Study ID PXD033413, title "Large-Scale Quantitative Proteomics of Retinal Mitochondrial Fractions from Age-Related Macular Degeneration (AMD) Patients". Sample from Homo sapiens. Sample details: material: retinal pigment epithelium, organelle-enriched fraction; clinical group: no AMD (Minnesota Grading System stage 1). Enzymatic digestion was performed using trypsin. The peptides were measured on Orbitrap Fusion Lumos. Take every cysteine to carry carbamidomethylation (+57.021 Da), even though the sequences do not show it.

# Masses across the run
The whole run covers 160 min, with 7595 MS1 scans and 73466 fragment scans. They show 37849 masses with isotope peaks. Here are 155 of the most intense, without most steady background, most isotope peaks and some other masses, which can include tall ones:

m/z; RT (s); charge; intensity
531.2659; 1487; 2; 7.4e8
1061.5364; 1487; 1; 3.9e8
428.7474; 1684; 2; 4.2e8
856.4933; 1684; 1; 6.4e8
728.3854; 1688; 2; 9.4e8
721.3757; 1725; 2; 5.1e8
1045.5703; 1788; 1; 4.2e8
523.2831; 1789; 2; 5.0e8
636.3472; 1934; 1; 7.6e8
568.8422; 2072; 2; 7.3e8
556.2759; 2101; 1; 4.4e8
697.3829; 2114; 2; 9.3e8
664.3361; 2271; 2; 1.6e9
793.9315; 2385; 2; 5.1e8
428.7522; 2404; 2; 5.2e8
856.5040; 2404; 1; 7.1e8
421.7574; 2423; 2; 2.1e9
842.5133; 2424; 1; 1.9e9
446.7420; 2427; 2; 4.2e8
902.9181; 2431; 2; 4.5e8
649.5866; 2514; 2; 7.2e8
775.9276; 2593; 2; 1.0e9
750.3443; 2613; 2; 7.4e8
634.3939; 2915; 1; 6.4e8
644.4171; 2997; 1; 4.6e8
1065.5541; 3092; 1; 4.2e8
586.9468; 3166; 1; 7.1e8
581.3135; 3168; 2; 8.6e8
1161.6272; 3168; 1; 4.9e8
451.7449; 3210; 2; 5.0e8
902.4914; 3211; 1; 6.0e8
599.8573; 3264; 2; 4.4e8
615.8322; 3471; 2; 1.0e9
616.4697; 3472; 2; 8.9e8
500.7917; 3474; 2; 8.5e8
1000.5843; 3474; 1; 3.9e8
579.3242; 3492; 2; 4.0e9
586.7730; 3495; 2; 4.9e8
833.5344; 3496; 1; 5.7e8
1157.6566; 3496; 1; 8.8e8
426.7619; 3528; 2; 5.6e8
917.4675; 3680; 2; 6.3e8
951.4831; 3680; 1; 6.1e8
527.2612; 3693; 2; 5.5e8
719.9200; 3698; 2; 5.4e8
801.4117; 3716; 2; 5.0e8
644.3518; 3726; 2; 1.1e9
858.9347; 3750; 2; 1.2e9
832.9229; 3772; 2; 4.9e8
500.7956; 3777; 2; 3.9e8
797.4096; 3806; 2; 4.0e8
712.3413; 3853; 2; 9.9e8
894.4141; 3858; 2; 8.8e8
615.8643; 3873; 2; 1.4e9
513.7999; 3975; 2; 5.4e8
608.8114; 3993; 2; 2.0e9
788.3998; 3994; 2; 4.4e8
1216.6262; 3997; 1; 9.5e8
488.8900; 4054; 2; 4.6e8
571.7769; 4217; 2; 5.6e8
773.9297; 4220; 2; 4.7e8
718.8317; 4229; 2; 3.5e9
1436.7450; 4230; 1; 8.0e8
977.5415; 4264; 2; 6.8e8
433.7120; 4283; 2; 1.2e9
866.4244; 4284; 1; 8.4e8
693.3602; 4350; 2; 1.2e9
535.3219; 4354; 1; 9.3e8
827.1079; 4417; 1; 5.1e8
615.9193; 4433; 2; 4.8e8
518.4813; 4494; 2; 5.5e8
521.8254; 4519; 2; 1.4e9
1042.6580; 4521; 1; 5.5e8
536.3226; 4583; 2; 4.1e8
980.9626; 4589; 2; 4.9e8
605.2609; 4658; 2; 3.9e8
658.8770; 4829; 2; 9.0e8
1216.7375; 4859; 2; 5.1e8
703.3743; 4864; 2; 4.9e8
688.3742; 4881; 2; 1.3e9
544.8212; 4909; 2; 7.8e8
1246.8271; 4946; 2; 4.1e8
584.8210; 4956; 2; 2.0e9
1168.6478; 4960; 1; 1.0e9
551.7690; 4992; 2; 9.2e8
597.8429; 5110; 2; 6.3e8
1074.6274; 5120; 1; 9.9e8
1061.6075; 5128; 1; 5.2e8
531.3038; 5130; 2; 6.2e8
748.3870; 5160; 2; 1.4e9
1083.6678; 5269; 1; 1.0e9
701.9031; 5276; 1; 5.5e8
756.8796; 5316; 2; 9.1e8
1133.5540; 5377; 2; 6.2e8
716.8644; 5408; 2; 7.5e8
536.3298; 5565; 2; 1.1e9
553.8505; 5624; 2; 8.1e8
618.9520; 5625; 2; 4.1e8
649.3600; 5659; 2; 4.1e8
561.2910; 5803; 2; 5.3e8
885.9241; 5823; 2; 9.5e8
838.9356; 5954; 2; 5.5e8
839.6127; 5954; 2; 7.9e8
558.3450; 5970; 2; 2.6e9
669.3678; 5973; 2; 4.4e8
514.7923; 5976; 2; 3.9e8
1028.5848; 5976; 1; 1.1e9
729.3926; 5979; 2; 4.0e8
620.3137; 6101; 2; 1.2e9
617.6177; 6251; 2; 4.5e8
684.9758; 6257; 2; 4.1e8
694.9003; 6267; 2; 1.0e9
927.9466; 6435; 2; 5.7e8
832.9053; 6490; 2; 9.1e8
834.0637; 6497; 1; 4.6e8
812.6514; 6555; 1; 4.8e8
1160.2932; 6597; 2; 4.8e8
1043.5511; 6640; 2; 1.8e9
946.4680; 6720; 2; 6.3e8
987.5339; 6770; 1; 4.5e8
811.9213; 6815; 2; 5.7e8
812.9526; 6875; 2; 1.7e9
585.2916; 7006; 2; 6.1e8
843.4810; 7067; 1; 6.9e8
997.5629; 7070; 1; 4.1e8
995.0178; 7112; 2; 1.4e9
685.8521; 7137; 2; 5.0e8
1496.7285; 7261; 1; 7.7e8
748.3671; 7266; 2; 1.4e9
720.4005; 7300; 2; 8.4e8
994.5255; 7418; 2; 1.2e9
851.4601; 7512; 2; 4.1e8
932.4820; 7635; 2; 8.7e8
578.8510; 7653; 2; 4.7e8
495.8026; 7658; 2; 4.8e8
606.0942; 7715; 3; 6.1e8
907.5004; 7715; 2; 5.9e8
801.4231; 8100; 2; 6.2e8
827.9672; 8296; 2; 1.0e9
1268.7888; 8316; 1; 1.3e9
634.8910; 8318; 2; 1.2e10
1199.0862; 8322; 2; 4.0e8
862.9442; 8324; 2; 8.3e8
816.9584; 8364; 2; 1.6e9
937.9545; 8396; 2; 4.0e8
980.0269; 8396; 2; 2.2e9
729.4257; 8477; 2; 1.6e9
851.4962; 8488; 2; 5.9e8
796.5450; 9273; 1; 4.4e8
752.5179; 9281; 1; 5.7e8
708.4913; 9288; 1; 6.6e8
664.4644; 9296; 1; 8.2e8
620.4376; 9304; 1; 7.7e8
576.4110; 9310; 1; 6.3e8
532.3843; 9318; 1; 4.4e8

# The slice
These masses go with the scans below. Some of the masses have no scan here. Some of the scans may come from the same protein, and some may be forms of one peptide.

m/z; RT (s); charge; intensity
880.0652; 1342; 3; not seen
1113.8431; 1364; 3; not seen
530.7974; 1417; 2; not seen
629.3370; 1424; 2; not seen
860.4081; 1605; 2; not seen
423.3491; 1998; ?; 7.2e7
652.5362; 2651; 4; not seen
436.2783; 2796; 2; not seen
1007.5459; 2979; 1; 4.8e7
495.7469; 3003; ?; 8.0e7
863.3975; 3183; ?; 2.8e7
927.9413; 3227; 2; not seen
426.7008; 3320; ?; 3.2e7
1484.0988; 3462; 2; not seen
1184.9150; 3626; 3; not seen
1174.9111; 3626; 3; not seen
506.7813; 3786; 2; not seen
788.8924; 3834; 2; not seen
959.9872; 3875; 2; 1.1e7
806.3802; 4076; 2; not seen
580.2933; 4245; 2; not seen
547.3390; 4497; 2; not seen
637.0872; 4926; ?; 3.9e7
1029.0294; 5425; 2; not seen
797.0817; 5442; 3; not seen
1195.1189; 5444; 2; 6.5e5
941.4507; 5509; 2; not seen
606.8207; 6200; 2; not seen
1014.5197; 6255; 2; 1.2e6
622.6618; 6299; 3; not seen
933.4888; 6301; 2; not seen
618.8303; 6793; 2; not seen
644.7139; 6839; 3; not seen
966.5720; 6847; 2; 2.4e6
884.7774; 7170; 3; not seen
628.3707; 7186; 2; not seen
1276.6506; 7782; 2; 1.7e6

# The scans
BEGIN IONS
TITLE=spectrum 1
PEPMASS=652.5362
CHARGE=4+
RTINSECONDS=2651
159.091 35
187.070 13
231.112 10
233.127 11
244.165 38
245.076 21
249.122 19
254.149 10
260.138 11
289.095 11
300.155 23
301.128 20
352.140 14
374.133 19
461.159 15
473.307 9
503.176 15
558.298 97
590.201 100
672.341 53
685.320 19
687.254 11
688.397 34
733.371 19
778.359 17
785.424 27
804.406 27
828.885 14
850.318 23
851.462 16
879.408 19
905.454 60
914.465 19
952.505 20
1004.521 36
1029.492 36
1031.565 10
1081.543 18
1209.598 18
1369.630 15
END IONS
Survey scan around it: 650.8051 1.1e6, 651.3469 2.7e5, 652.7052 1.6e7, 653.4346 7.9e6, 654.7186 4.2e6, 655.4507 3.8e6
Annotation:
590.20,b4
244.17,y2
159.09,imm. W
688.40,y6
850.32,b6
301.13,b2
952.51,y8
685.32,y11²⁺
879.41,y14²⁺
1209.60,y10
1081.54,y9
778.36,y12²⁺
851.46,y7
461.16,b3
1369.63,y11
828.89,y13²⁺
687.25,b5
289.10,internal CQ
473.31,y4
Sequence: HYCEPYTTWCQETYSQTKPK
Conf.: 0.99
Likely interfering peptide: EGIVTATEQEVK [z=2] - b2 187.07, b3 300.16, y6 733.37, y7 804.41, y8 905.45, y9 1004.52

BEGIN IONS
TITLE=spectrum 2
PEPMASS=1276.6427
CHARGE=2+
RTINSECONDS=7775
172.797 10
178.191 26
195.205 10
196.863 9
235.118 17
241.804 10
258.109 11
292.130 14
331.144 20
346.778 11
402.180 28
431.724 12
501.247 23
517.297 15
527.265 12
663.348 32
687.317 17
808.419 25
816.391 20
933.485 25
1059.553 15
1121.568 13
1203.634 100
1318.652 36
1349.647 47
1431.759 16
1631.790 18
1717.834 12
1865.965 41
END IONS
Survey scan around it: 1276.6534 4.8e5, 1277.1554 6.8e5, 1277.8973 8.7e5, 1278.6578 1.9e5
Annotation:
1203.63,y10
1349.65,b14
1865.97,y16
1318.65,y11
663.35,internal PHSLLD
402.18,b5
808.42,y6
933.49,y16²⁺
501.25,b6
816.39,b17²⁺
331.14,b4
1631.79,b17
687.32,b8
235.12,internal PH
1431.76,y12
517.30,y4
292.13,internal YQ
258.11,internal QE
Sequence: AGMAAVADPHSLLDPNAIYQELQK
Conf.: 0.90

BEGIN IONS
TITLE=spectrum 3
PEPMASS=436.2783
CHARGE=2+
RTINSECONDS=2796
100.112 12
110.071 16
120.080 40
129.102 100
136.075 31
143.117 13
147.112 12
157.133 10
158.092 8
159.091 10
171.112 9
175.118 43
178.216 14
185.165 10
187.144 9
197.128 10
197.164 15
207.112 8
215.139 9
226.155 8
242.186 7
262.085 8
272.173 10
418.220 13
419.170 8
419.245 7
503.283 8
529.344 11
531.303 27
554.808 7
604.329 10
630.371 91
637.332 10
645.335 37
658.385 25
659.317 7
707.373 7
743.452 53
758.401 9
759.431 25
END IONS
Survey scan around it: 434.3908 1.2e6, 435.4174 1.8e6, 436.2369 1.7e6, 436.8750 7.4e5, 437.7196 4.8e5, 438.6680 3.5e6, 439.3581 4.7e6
Annotation:
630.37,y5
743.45,y6
175.12,y1
531.30,y4
418.22,y3
159.09,imm. W
158.09,y1-NH3
242.19,b2
Sequence: KIVLWGR
Conf.: 0.99

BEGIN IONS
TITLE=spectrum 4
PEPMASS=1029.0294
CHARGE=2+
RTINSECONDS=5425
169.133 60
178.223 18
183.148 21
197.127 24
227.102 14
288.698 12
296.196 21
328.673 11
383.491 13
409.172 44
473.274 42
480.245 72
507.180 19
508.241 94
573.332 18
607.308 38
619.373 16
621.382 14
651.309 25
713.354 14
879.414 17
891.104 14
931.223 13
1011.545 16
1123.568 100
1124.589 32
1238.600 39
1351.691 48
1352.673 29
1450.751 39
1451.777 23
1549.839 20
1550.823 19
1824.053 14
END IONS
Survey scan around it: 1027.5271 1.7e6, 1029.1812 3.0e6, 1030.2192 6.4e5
Annotation:
1123.57,y10
508.24,b5
480.25,a5
169.13,internal PV-CO
1351.69,y12
409.17,b4
473.27,y4
1238.60,y11
1450.75,y13
607.31,b6
651.31,internal PVSTHE
197.13,internal PV
296.20,internal PVV
1549.84,y14
227.10,internal EP
Sequence: [-17.0265]-QAEPVVVLDPVSTHEPQTK
Conf.: 0.90

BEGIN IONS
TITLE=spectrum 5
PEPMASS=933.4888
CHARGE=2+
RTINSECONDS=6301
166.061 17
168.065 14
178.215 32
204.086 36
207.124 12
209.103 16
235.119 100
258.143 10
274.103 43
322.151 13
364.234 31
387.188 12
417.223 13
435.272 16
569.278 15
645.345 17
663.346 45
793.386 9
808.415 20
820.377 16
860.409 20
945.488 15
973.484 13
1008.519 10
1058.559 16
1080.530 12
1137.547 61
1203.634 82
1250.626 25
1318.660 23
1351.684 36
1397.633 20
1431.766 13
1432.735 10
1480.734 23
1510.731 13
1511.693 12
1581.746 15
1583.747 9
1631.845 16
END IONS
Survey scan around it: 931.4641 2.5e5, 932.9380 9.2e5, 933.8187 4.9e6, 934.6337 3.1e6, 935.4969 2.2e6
Compared with scan 2, this peptide measures about 686.31 Da lighter. Shared peaks include that scan's y6, y10, y11 and y12. Moved by the same mass: scan 2's b14 to 663.35 (b6 here), b17 to 945.49 (b9 here).
Annotation:
235.12,b2
1203.63,y10
663.35,b6
1318.66,y11
808.42,y6
645.35,y5
1631.85,y14
1058.56,b10
945.49,b9
1431.77,y12
417.22,b4-H2O
322.15,b3
207.12,a2
258.14,y2-NH3
Sequence: PHSLLDPNAIYQELQK
Conf.: 0.99

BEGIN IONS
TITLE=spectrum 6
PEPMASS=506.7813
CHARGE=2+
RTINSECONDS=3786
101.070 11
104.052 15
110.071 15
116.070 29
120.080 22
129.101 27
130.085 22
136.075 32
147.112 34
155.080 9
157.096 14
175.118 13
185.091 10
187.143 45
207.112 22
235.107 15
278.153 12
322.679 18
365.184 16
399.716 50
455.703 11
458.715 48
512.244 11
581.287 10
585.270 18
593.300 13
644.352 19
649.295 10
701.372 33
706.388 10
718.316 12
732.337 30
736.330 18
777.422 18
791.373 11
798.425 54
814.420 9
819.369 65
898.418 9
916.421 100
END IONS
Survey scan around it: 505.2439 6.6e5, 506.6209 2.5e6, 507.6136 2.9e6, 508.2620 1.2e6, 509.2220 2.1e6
Annotation:
798.43,y7
399.72,y7²⁺
187.14,a2
701.37,y6
644.35,y5
322.68,y5²⁺
175.12,y1
Sequence: TLPGPSWVR
Conf.: 0.99

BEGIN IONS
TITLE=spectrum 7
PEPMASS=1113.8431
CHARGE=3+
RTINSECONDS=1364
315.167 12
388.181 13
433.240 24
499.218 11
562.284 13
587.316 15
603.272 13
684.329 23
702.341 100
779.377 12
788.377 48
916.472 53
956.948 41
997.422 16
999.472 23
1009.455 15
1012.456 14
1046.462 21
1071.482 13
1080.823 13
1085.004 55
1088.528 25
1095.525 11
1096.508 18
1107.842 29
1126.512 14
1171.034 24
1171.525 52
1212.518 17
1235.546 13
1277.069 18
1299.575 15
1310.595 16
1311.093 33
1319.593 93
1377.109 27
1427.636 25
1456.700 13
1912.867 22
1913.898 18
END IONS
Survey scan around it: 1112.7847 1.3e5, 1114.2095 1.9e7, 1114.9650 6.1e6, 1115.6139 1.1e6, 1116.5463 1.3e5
Annotation:
702.34,b7
1319.59,y25²⁺
1085.00,y20²⁺
916.47,y8
1171.53,b12
788.38,y7
956.95,y17²⁺
1311.09,y25-NH3²⁺
1107.84,precursor-H2O³⁺
1377.11,y26²⁺
1088.53,y10
1427.64,b15
1171.03,y22²⁺
433.24,y4
999.47,b10
684.33,b7-H2O
1912.87,y17
1212.52,b24²⁺
1310.60,y25-H2O²⁺
587.32,b6
1299.58,b14
1012.46,y18-NH3²⁺
1126.51,b22²⁺
562.28,y5
1080.82,y31³⁺
1071.48,y10-NH3
1235.55,y23²⁺
1456.70,y13
388.18,internal GSKD
315.17,b3
779.38,y14²⁺
Sequence: VSQGSKDPAEGDGAQPEETPRDGDKPEETQGK
Conf.: 0.90

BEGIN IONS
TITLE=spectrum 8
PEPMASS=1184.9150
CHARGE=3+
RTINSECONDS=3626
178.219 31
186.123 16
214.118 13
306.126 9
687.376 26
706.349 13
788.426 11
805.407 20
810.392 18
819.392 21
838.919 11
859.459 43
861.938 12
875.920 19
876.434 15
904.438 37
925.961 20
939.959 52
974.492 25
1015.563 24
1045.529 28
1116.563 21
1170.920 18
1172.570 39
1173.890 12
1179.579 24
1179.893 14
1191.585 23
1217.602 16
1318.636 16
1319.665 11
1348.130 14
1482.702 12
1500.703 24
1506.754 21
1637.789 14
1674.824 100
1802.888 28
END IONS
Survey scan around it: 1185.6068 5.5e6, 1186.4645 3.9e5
Annotation: no ion series assigned
Sequence: none found

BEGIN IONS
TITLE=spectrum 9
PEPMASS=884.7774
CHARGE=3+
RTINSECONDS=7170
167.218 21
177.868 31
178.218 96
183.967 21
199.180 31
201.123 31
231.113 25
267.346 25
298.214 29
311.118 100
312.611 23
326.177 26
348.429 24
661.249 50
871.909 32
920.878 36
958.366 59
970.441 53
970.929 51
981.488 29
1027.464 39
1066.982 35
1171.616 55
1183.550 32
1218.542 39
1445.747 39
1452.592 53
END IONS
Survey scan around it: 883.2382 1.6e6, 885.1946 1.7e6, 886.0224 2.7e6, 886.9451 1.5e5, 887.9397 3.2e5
Annotation:
311.12,b2
1171.62,y20²⁺
970.44,b16²⁺
1445.75,y12
920.88,b15²⁺
Sequence: [+42.0106]-MHPDLSPHLHTEECNVLINLLK
Conf.: 0.60

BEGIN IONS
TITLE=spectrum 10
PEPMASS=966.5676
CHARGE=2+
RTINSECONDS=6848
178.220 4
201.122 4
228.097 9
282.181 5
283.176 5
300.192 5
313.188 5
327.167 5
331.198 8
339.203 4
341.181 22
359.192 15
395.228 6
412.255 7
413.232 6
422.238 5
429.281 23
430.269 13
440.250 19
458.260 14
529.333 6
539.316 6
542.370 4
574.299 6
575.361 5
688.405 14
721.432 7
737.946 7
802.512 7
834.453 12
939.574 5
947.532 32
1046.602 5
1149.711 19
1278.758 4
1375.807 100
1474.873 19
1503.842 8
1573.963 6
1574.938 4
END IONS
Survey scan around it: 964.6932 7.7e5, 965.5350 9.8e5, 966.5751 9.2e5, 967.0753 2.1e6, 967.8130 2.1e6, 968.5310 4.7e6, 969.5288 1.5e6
Annotation:
1375.81,y12
429.28,y4
341.18,b4-H2O
440.25,b5-H2O
1474.87,y13
1149.71,y10
359.19,b4
688.41,y12²⁺
458.26,b5
228.10,b3-H2O
1503.84,b14
331.20,a4
802.51,y7
737.95,y13²⁺
412.26,y4-NH3
539.32,b6-H2O
574.30,internal PEPLH
283.18,internal PGK
939.57,y8
300.19,internal SIV
282.18,internal SIV-H2O
575.36,y10²⁺
1278.76,y11
201.12,internal SI
542.37,y5
Sequence: GTSIVVPEPLHFLLPGKK
Conf.: 0.99

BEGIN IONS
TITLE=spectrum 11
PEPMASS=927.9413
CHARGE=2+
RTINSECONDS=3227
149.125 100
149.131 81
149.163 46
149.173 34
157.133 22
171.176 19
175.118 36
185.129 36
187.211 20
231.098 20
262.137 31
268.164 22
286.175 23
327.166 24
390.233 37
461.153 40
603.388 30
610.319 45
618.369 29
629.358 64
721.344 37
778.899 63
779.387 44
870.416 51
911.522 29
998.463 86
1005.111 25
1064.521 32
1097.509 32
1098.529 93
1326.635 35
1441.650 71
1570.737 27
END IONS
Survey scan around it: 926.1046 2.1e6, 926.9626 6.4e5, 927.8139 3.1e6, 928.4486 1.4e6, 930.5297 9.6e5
Annotation:
998.46,y8
610.32,y5
461.15,internal TEDD
721.34,y6-NH3
390.23,y3
185.13,b2
1097.51,y9
262.14,y2
286.18,b3
268.16,b3-H2O
157.13,a2
Sequence: IATEDDLVEMQGYKDK
Conf.: 0.90

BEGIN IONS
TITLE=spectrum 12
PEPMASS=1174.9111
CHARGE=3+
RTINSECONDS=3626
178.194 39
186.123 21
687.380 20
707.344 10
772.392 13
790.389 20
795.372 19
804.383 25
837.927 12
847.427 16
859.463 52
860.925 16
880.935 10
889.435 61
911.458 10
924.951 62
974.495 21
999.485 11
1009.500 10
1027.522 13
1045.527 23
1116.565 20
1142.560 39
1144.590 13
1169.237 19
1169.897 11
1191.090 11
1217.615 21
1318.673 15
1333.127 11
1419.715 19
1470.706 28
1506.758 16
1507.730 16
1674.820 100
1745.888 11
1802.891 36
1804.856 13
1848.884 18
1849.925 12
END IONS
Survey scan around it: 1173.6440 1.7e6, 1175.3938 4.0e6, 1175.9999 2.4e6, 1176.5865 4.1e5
Annotation:
1674.82,y18
924.95,b19²⁺
889.44,b18²⁺
859.46,y9
1142.56,b11
1802.89,y20
1470.71,b15
804.38,b16²⁺
1045.53,y11
186.12,a2
1217.62,y13
974.50,y10
687.38,y7
1116.57,y12
1169.24,precursor-NH3³⁺
1419.72,y15
795.37,b16-H2O²⁺
1848.88,b19
860.93,b17²⁺
1506.76,y16
1318.67,y14
772.39,b7
1027.52,y11-H2O
837.93,y18²⁺
1745.89,y19
1191.09,y26²⁺
880.94,b18-NH3²⁺
Sequence: NVLSDSRPAMAPGSSHLGAPASTTTAADATPSGSLAR
Conf.: 0.90

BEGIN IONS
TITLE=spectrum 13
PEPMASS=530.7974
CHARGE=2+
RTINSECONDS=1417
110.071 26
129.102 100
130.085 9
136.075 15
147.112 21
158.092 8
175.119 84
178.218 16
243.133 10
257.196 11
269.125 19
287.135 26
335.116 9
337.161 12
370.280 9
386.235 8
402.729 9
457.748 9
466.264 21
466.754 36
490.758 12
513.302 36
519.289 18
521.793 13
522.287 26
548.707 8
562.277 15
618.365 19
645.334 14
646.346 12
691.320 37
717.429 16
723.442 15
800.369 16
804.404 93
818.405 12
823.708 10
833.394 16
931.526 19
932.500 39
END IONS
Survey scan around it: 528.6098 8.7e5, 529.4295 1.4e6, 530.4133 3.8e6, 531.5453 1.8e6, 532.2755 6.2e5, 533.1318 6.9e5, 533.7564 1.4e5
Annotation:
804.40,y6
175.12,y1
932.50,y7
691.32,y5
466.75,y7²⁺
522.29,precursor-NH3²⁺
562.28,y4
521.79,precursor-H2O²⁺
337.16,y5-H2O²⁺
257.20,b2
457.75,y7-H2O²⁺
370.28,b3
158.09,y1-NH3
Sequence: KKIEWNSR
Conf.: 0.99

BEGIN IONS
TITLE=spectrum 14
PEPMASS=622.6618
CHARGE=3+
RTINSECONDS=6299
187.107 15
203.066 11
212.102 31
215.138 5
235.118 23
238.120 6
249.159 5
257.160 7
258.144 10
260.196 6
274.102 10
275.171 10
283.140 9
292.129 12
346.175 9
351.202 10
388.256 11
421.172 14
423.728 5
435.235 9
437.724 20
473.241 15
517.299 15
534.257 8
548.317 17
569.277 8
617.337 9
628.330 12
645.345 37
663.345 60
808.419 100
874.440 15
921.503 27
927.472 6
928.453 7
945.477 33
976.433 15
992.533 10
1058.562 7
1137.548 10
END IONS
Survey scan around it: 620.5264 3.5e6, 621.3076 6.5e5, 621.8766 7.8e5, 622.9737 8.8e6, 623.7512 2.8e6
The same neutral mass as scan 5, in a different charge state and at about the same time. Recurring here: that scan's b2, b6, b9, b10 and y6.
Annotation:
808.42,y6
663.35,b6
945.48,b9
212.10,internal PN
921.50,y7
235.12,b2
437.72,b8²⁺
548.32,b5
473.24,b9²⁺
517.30,y4
874.44,b8
421.17,internal YQE
292.13,internal YQ
628.33,y5-NH3
388.26,y3
258.14,y2-NH3
275.17,y2
992.53,y8
283.14,internal PNA
435.24,b4
534.26,internal IYQE
1058.56,b10
257.16,y2-H2O
928.45,b9-NH3
927.47,b9-H2O
Sequence: PHSLLDPNAIYQELQK
Conf.: 0.99

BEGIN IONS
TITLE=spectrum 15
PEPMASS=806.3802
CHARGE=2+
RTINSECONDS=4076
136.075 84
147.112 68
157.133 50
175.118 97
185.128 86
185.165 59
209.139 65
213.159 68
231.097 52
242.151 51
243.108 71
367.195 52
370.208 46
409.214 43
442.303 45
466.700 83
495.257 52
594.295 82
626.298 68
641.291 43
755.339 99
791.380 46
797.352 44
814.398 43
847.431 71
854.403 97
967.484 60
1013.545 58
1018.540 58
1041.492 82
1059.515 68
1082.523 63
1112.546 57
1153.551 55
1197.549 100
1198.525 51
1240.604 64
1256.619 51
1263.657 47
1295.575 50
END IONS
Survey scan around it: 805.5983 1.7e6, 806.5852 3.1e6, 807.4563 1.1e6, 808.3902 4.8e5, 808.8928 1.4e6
Relative to scan 11, this peptide measures about 243.12 Da lighter. Shared peaks include that scan's b2. Moved by the same mass: that scan's y3 to 147.11 (y1 here), y5 to 367.20 (y3 here), y8 to 755.34 (y6 here), y9 to 854.40 (y7 here).
Annotation:
1197.55,y10
755.34,y6
854.40,y7
185.13,b2
136.08,imm. Y
626.30,y5
147.11,y1
1082.52,y9
967.48,y8
367.20,y3
495.26,y4
157.13,a2
Sequence: IATEDDLVEMQGYK
Conf.: 0.99

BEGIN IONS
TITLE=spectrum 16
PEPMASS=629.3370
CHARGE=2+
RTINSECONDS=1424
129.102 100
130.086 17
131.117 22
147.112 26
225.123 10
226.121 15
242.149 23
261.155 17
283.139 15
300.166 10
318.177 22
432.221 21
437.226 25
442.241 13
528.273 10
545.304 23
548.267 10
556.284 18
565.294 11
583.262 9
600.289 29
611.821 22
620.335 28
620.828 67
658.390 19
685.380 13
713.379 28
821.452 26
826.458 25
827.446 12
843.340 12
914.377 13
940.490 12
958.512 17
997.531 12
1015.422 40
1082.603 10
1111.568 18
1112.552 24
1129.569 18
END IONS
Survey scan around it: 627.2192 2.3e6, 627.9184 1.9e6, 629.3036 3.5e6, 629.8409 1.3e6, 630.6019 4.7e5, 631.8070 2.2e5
Annotation:
129.10,y1-H2O
620.83,precursor-NH3²⁺
600.29,b5
713.38,b6
620.34,precursor-H2O²⁺
821.45,y7
147.11,y1
437.23,b4
826.46,b7
1112.55,y10-NH3
545.30,y5
318.18,y3
432.22,y4
658.39,y6
556.28,b10²⁺
1129.57,y10
1111.57,b10
261.16,y2
958.51,y8
130.09,y1-NH3
283.14,b3-NH3
685.38,a6
997.53,b9
940.49,b8
565.29,y10²⁺
300.17,b3
528.27,y5-NH3
583.26,b5-NH3
Sequence: KGNHYILNGNK
Conf.: 0.99

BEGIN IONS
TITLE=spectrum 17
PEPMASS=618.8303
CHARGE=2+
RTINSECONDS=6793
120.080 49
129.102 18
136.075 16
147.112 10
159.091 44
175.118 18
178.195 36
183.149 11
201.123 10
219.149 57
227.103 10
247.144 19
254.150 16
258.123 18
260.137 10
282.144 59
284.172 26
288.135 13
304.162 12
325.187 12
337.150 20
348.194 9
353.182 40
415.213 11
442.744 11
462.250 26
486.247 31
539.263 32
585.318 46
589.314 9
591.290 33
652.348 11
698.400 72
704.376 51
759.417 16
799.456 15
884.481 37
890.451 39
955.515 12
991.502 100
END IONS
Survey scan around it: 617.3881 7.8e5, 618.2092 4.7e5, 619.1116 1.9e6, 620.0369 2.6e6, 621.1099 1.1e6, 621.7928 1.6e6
Annotation:
698.40,y6
282.14,b3
585.32,y5
159.09,imm. W
353.18,b4
884.48,y7
539.26,b5
486.25,y4
284.17,y2
258.12,internal AW
129.10,y1-H2O
254.15,a3
955.52,y8
325.19,a4
415.21,y3
442.74,y7²⁺
652.35,b6
147.11,y1
Sequence: [-17.0265]-QAVAWLVAMHK
Conf.: 0.99
Likely interfering peptide: FVTWIEGVMR [z=2] - y1 175.12, b2 247.14, b3 348.19, y4 462.25, y5 591.29, y6 704.38, y7 890.45, y8 991.50

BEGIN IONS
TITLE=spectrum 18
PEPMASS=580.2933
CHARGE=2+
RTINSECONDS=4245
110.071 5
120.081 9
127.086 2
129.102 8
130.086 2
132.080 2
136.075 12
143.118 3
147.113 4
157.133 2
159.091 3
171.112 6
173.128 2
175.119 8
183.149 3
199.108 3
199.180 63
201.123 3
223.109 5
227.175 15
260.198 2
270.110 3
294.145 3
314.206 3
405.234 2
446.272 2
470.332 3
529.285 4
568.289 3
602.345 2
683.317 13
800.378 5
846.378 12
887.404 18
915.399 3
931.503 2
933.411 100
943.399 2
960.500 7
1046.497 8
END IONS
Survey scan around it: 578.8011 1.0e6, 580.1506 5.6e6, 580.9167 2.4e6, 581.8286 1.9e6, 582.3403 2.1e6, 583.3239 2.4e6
Annotation:
933.41,y7
199.18,a2
227.18,b2
683.32,y5
136.08,imm. Y
846.38,y6
1046.50,y8
175.12,y1
568.29,y4
314.21,b3
201.12,internal IS
915.40,y7-H2O
173.13,internal IS-CO
Sequence: LISYS[+27.9949]YMVR
Conf.: 0.90

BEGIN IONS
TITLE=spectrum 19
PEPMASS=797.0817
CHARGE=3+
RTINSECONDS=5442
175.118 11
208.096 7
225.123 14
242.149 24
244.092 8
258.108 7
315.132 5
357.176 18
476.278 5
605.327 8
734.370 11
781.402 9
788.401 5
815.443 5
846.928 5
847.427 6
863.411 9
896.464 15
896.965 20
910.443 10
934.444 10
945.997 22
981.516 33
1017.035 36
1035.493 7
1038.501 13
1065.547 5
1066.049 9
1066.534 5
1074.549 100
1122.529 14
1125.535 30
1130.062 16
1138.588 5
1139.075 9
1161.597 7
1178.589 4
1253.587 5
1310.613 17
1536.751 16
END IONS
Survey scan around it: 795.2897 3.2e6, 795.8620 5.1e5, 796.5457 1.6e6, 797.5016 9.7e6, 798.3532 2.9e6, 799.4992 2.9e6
Annotation:
1074.55,y20²⁺
1017.04,y19²⁺
981.52,y18²⁺
242.15,b2
946.00,y17²⁺
896.97,y16²⁺ 13C
357.18,b3
1536.75,y14
1130.06,y21-NH3²⁺
896.46,y16²⁺
225.12,b2-NH3
1122.53,y10
175.12,y1
734.37,y6
934.44,y8
863.41,y7
1066.05,y20-H2O²⁺ 13C
244.09,internal QD
605.33,y5
1035.49,y9
258.11,internal DAA
847.43,y15²⁺ 13C
476.28,y4
1065.55,y20-H2O²⁺
846.93,y15²⁺
315.13,internal QDA
Sequence: LQDAAVVRPGFLSTAEEETLSR
Conf.: 0.99

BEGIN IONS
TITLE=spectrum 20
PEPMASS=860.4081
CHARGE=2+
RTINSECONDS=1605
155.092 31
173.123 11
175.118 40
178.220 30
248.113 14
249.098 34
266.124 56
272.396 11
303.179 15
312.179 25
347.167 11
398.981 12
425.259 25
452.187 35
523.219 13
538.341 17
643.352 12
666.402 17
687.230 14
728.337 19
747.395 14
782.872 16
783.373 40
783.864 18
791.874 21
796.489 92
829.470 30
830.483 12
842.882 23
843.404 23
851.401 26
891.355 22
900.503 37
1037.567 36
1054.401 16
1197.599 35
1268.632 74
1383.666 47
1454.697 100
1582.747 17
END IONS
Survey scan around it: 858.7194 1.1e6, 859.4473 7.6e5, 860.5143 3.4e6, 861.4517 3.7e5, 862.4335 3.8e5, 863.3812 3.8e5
Annotation:
1454.70,y12
1268.63,y10
266.12,b2
1383.67,y11
175.12,y1
783.37,y13-NH3²⁺
900.50,y7
1037.57,y8
1197.60,y9
452.19,b4
249.10,b2-NH3
829.47,y6
851.40,precursor-H2O²⁺
312.18,y2
425.26,y3
891.36,b8
791.87,y13²⁺
538.34,y4
1582.75,y13
666.40,y5
1054.40,b9
782.87,y13-H2O²⁺
248.11,b2-H2O
523.22,b5
Sequence: HQADACHAYQIIHR
Conf.: 0.99

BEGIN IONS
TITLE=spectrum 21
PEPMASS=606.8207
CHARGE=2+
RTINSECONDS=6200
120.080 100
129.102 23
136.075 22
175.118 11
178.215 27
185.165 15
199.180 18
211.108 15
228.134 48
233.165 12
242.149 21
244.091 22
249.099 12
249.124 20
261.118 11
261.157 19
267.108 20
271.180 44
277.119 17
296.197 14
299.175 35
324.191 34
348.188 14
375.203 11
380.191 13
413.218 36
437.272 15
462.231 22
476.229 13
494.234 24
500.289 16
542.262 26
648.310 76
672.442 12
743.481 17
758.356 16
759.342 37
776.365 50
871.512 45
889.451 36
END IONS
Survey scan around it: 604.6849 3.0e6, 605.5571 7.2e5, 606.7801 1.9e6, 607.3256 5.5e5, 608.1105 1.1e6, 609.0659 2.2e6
Annotation:
648.31,y5
776.37,y6
759.34,y6-NH3
889.45,y7
324.19,b3
129.10,y1-H2O
462.23,y4
261.16,y2
758.36,y6-H2O
211.11,b2
437.27,b4
348.19,y3
296.20,a3
Sequence: [-17.0265]-QVILQWNSNK
Conf.: 0.99

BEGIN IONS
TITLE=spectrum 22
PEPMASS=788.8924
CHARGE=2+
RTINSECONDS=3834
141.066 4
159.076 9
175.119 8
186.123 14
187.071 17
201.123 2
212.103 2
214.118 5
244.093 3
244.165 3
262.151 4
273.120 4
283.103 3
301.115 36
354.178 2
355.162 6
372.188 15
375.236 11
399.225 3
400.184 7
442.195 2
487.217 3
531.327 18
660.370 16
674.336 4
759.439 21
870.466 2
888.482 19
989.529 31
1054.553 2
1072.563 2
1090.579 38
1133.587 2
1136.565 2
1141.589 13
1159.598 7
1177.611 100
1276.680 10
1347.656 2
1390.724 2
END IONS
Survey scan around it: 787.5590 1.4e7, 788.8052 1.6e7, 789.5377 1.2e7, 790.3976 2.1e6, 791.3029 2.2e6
Annotation:
1177.61,y11
1090.58,y10
301.12,b3
989.53,y9
759.44,y7
888.48,y8
531.33,y5
187.07,b2
660.37,y6
372.19,a4
186.12,internal NV-CO
375.24,y3
1276.68,y12
159.08,a2
175.12,y1
1159.60,y11-H2O
400.18,b4
214.12,internal NV
262.15,y2
273.12,a3
487.22,b5
399.23,internal EGVL
244.09,internal EN
283.10,b3-H2O
1390.72,y13
201.12,internal LS
870.47,y8-H2O
1072.56,y10-H2O
Sequence: GENVSTTEVEGVLSR
Conf.: 0.99

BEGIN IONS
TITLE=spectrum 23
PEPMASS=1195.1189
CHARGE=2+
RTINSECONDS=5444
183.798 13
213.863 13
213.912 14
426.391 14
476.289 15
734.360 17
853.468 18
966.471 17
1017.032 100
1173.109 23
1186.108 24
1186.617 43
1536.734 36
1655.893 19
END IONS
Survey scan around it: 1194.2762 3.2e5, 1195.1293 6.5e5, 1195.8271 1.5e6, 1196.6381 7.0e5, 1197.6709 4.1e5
The same neutral mass as scan 19, in a different charge state and at about the same time. Recurring here: scan 19's y4, y6, y14 and y19²⁺.
Annotation:
1017.03,y19²⁺
1186.62,precursor-NH3²⁺
1536.73,y14
1186.11,precursor-H2O²⁺
1655.89,b16
734.36,y6
476.29,y4
Sequence: LQDAAVVRPGFLSTAEEETLSR
Conf.: 0.60

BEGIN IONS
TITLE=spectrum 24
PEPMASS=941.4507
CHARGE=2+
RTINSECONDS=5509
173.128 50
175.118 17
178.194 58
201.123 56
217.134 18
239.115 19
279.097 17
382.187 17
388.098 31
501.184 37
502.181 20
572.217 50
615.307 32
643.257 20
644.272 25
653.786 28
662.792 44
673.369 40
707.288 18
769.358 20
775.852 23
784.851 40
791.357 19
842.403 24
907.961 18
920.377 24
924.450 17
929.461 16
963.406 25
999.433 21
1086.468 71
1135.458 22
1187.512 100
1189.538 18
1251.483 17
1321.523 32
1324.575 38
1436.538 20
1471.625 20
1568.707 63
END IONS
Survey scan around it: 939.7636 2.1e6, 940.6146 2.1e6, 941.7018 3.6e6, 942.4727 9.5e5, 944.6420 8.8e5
Annotation:
1187.51,y10
1086.47,y9
1568.71,y13
201.12,b2
173.13,a2
662.79,y11²⁺
784.85,y13²⁺
1324.58,y11
653.79,y11-H2O²⁺
775.85,y13-H2O²⁺
999.43,y8
1471.63,y12
239.12,internal HT
175.12,y1
382.19,internal PFH
Sequence: TVLPFHTSTEMFQGMR
Conf.: 0.99

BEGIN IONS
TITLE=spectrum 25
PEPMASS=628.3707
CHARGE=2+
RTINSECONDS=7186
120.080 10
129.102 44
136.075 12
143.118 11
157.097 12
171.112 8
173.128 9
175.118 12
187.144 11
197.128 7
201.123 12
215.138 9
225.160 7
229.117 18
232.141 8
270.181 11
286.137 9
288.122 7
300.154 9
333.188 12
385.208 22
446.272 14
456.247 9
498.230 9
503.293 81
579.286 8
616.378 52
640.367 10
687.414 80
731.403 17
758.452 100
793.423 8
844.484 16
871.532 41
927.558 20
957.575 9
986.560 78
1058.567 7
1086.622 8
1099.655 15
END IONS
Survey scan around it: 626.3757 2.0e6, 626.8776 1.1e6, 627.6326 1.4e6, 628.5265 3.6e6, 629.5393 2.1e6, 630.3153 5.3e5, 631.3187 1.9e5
Annotation:
758.45,y8
503.29,y5
687.41,y7
986.56,y10
616.38,y6
129.10,a2
871.53,y9
385.21,b4
229.12,internal ID
1099.66,y11
446.27,y4
201.12,internal ID-CO
333.19,y3
175.12,y1
157.10,b2
187.14,internal IT-CO
143.12,internal LG-CO
270.18,b3
640.37,b7
215.14,internal IT
300.15,internal DLA
171.11,internal LG
232.14,y2
197.13,internal IT-H2O
Sequence: GVIDLAALGITGR
Conf.: 0.99

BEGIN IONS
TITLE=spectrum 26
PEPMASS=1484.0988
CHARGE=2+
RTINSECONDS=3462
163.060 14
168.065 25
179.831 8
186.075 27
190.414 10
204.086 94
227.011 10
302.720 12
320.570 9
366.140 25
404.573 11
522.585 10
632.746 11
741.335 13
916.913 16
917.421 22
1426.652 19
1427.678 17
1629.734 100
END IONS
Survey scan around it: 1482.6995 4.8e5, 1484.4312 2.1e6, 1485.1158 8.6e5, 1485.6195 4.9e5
Annotation: no ion series assigned
Sequence: no peptide assigned

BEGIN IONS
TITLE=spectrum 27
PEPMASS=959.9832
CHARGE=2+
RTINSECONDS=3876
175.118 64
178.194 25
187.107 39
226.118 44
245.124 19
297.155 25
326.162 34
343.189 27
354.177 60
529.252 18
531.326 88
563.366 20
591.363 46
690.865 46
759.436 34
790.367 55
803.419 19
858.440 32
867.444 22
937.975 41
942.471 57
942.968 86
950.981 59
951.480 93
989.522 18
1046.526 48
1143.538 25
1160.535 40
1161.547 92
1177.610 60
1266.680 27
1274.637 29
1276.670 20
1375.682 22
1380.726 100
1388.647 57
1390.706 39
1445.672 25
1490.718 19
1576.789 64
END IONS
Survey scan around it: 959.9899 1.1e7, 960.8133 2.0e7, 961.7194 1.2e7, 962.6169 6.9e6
Compared with scan 22, the neutral mass is about 342.18 Da heavier. Recurring here: that scan's y1, y5, y7, y9, y11, y12 and y13. Shifted by that mass: scan 22's b2 to 529.25 (b4 here).
Annotation:
951.48,precursor-NH3²⁺
531.33,y5
1576.79,y15
175.12,y1
1177.61,y11
950.98,precursor-H2O²⁺
1388.65,b12
1160.54,b10
187.11,internal VS
1390.71,y13
759.44,y7
326.16,b2-NH3
858.44,y16-NH3²⁺
343.19,b2
1445.67,b13
1276.67,y12
245.12,y2-NH3
529.25,b4
989.52,y9
Sequence: WRGENVSTTEVEGVLSR
Conf.: 0.99

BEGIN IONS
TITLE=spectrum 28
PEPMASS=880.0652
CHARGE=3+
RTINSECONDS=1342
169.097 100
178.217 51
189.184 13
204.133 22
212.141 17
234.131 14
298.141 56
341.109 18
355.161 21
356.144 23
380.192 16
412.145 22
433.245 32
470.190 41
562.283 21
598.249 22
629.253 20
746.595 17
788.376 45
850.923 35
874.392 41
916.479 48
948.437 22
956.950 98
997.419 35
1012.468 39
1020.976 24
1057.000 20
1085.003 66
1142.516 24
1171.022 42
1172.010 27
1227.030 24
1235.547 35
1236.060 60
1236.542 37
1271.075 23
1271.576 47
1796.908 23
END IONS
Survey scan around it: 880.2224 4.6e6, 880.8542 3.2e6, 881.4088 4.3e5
Compared with scan 7, the neutral mass is about 701.33 Da lighter. Recurring here: scan 7's y4, y5, y7, y8, y17²⁺, y20²⁺, y22²⁺ and y23²⁺. Shifted by that mass: scan 7's b10 to 298.14 (b3 here), b12 to 470.19 (b5 here), b14 to 598.25 (b7 here).
Annotation:
169.10,b2
956.95,y17²⁺
1085.00,y20²⁺
298.14,b3
916.48,y8
1271.58,y24²⁺ 13C
788.38,y7
1171.02,y22²⁺
470.19,b5
874.39,precursor-NH3³⁺
1012.47,y18-NH3²⁺
1235.55,y23²⁺
433.25,y4
1142.52,y21²⁺
1020.98,y18²⁺
1227.03,y23-NH3²⁺
1271.08,y24²⁺
356.14,internal PEE
948.44,y17-NH3²⁺
204.13,y2
598.25,b7
562.28,y5
355.16,b4
Sequence: PAEGDGAQPEETPRDGDKPEETQGK
Conf.: 0.99

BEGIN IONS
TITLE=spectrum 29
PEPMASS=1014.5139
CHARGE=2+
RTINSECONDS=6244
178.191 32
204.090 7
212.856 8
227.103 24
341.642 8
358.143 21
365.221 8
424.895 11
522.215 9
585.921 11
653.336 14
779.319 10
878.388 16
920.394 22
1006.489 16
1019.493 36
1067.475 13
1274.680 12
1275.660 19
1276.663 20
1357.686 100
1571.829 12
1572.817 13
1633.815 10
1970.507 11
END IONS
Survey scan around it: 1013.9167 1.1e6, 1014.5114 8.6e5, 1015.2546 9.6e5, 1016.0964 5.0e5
Annotation:
1357.69,y13
1019.49,y10
227.10,b2
358.14,b3
653.34,b6-H2O
1571.83,y15
Sequence: PEMVTLPLQPSSTMGQVGR
Conf.: 0.90

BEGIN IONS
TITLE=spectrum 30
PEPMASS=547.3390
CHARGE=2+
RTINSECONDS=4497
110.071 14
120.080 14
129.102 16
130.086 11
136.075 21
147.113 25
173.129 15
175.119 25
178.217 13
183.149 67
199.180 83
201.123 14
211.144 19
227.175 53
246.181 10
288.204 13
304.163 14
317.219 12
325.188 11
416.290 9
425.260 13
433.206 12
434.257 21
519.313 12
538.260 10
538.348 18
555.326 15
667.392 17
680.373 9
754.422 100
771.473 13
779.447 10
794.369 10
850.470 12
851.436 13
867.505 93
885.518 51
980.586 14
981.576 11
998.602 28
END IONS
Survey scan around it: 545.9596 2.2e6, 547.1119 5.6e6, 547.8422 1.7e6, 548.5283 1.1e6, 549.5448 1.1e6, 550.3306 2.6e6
Annotation:
754.42,y6
867.51,y7
199.18,a2
227.18,b2
175.12,y1
434.26,y7²⁺
538.35,y4
667.39,y5
173.13,internal IS-CO
201.12,internal IS
980.59,y8
110.07,imm. H
288.20,y2
425.26,y3
850.47,y7-NH3
Sequence: LLISELHLR
Conf.: 0.99

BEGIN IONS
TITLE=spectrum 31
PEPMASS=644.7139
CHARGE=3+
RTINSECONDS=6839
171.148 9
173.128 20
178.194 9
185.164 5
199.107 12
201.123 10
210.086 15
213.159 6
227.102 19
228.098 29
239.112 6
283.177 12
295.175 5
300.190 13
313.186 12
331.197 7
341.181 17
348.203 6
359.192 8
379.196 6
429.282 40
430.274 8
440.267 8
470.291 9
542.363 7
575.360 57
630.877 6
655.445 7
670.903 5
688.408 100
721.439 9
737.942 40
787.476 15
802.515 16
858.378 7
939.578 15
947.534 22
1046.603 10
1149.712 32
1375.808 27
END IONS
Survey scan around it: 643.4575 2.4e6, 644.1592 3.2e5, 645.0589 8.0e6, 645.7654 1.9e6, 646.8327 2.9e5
The same neutral mass as scan 10, in a different charge state and at about the same time. The peaks in common include that scan's y5, y7, y8, y10, y10²⁺, y12, y12²⁺ and y13²⁺.
Annotation:
688.41,y12²⁺
575.36,y10²⁺
737.94,y13²⁺
429.28,y4
1149.71,y10
228.10,b3-H2O
1375.81,y12
173.13,internal SI-CO
227.10,internal PE
341.18,b4-H2O
802.52,y7
939.58,y8
787.48,y14²⁺
300.19,internal SIV
283.18,internal PGK
199.11,internal PE-CO
201.12,internal SI
470.29,y8²⁺
721.44,internal PLHFLL
359.19,b4
331.20,a4
655.45,y6
542.36,y5
213.16,internal IV
630.88,y11-H2O²⁺
348.20,internal PLH
185.16,internal IV-CO
Sequence: GTSIVVPEPLHFLLPGKK
Conf.: 0.99

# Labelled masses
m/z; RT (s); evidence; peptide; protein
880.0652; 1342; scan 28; PAEGDGAQPEETPRDGDKPEETQGK; GANAB
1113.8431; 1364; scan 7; VSQGSKDPAEGDGAQPEETPRDGDKPEETQGK; GANAB
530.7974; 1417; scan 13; KKIEWNSR; TLCD4
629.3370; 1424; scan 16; KGNHYILNGNK; IVD
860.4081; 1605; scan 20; HQADACHAYQIIHR; LGMN
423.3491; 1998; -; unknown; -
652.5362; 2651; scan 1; HYCEPYTTWCQETYSQTKPK; APOO
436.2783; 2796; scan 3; KIVLWGR; DHRS3
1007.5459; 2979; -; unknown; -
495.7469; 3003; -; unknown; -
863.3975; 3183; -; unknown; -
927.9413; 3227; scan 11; IATEDDLVEMQGYKDK; MFN1
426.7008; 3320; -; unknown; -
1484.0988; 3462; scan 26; unknown; -
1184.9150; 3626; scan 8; unknown; -
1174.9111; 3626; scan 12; NVLSDSRPAMAPGSSHLGAPASTTTAADATPSGSLAR; CORO1B
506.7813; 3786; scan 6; TLPGPSWVR; ALKBH7
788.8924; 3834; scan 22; GENVSTTEVEGVLSR; SLC27A1
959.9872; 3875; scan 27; WRGENVSTTEVEGVLSR; SLC27A1
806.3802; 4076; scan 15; IATEDDLVEMQGYK; MFN1
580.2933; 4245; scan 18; LISYS[+27.9949]YMVR; EPHX1
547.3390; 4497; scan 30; LLISELHLR; PITPNM2
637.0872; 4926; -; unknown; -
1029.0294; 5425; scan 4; [-17.0265]-QAEPVVVLDPVSTHEPQTK; SHTN1
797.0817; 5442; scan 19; LQDAAVVRPGFLSTAEEETLSR; ALKBH7
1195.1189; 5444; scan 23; LQDAAVVRPGFLSTAEEETLSR (uncertain); ALKBH7, if the peptide is right
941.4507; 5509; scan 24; TVLPFHTSTEMFQGMR; DHRS3
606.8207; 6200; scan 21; [-17.0265]-QVILQWNSNK; ITGB8
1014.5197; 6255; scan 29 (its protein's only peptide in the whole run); PEMVTLPLQPSSTMGQVGR; BAK1 (rests on one peptide)
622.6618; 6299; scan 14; PHSLLDPNAIYQELQK; SLC27A1
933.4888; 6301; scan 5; PHSLLDPNAIYQELQK; SLC27A1
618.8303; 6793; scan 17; [-17.0265]-QAVAWLVAMHK; ZFYVE21
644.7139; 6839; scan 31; GTSIVVPEPLHFLLPGKK; UFSP2
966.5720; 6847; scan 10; GTSIVVPEPLHFLLPGKK; UFSP2
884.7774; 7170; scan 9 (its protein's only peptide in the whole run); [+42.0106]-MHPDLSPHLHTEECNVLINLLK (uncertain); CMC2, if the peptide is right (rests on one peptide)
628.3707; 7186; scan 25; GVIDLAALGITGR; PIK3R4
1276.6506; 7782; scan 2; AGMAAVADPHSLLDPNAIYQELQK; SLC27A1

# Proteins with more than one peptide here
- Scans 2, 5, 14, 22 and 27: 4 peptides of Long-chain fatty acid transport protein 1 (SLC27A1, Q6PCB7). These scans cover residues 514-530 and 551-574 of its 646 residues.
- Scans 3 and 24: 2 peptides of Short-chain dehydrogenase/reductase 3 (DHRS3, O75911). These scans cover residues 65-71 and 216-231 of its 302 residues.
- Scans 6 and 19: 2 peptides of Alpha-ketoglutarate-dependent dioxygenase alkB homolog 7, mitochondrial (ALKBH7, Q9BT30). These scans cover residues 11-19 and 29-50 of its 221 residues. Scan 23 may belong here too.
- Scans 7 and 28: 2 peptides of Neutral alpha-glucosidase AB (GANAB, Q14697). These scans cover residues 186-217 of its 944 residues.
- Scans 11 and 15: 2 peptides of Mitofusin-1 (MFN1, Q8IWA4). These scans cover residues 48-63 of its 741 residues.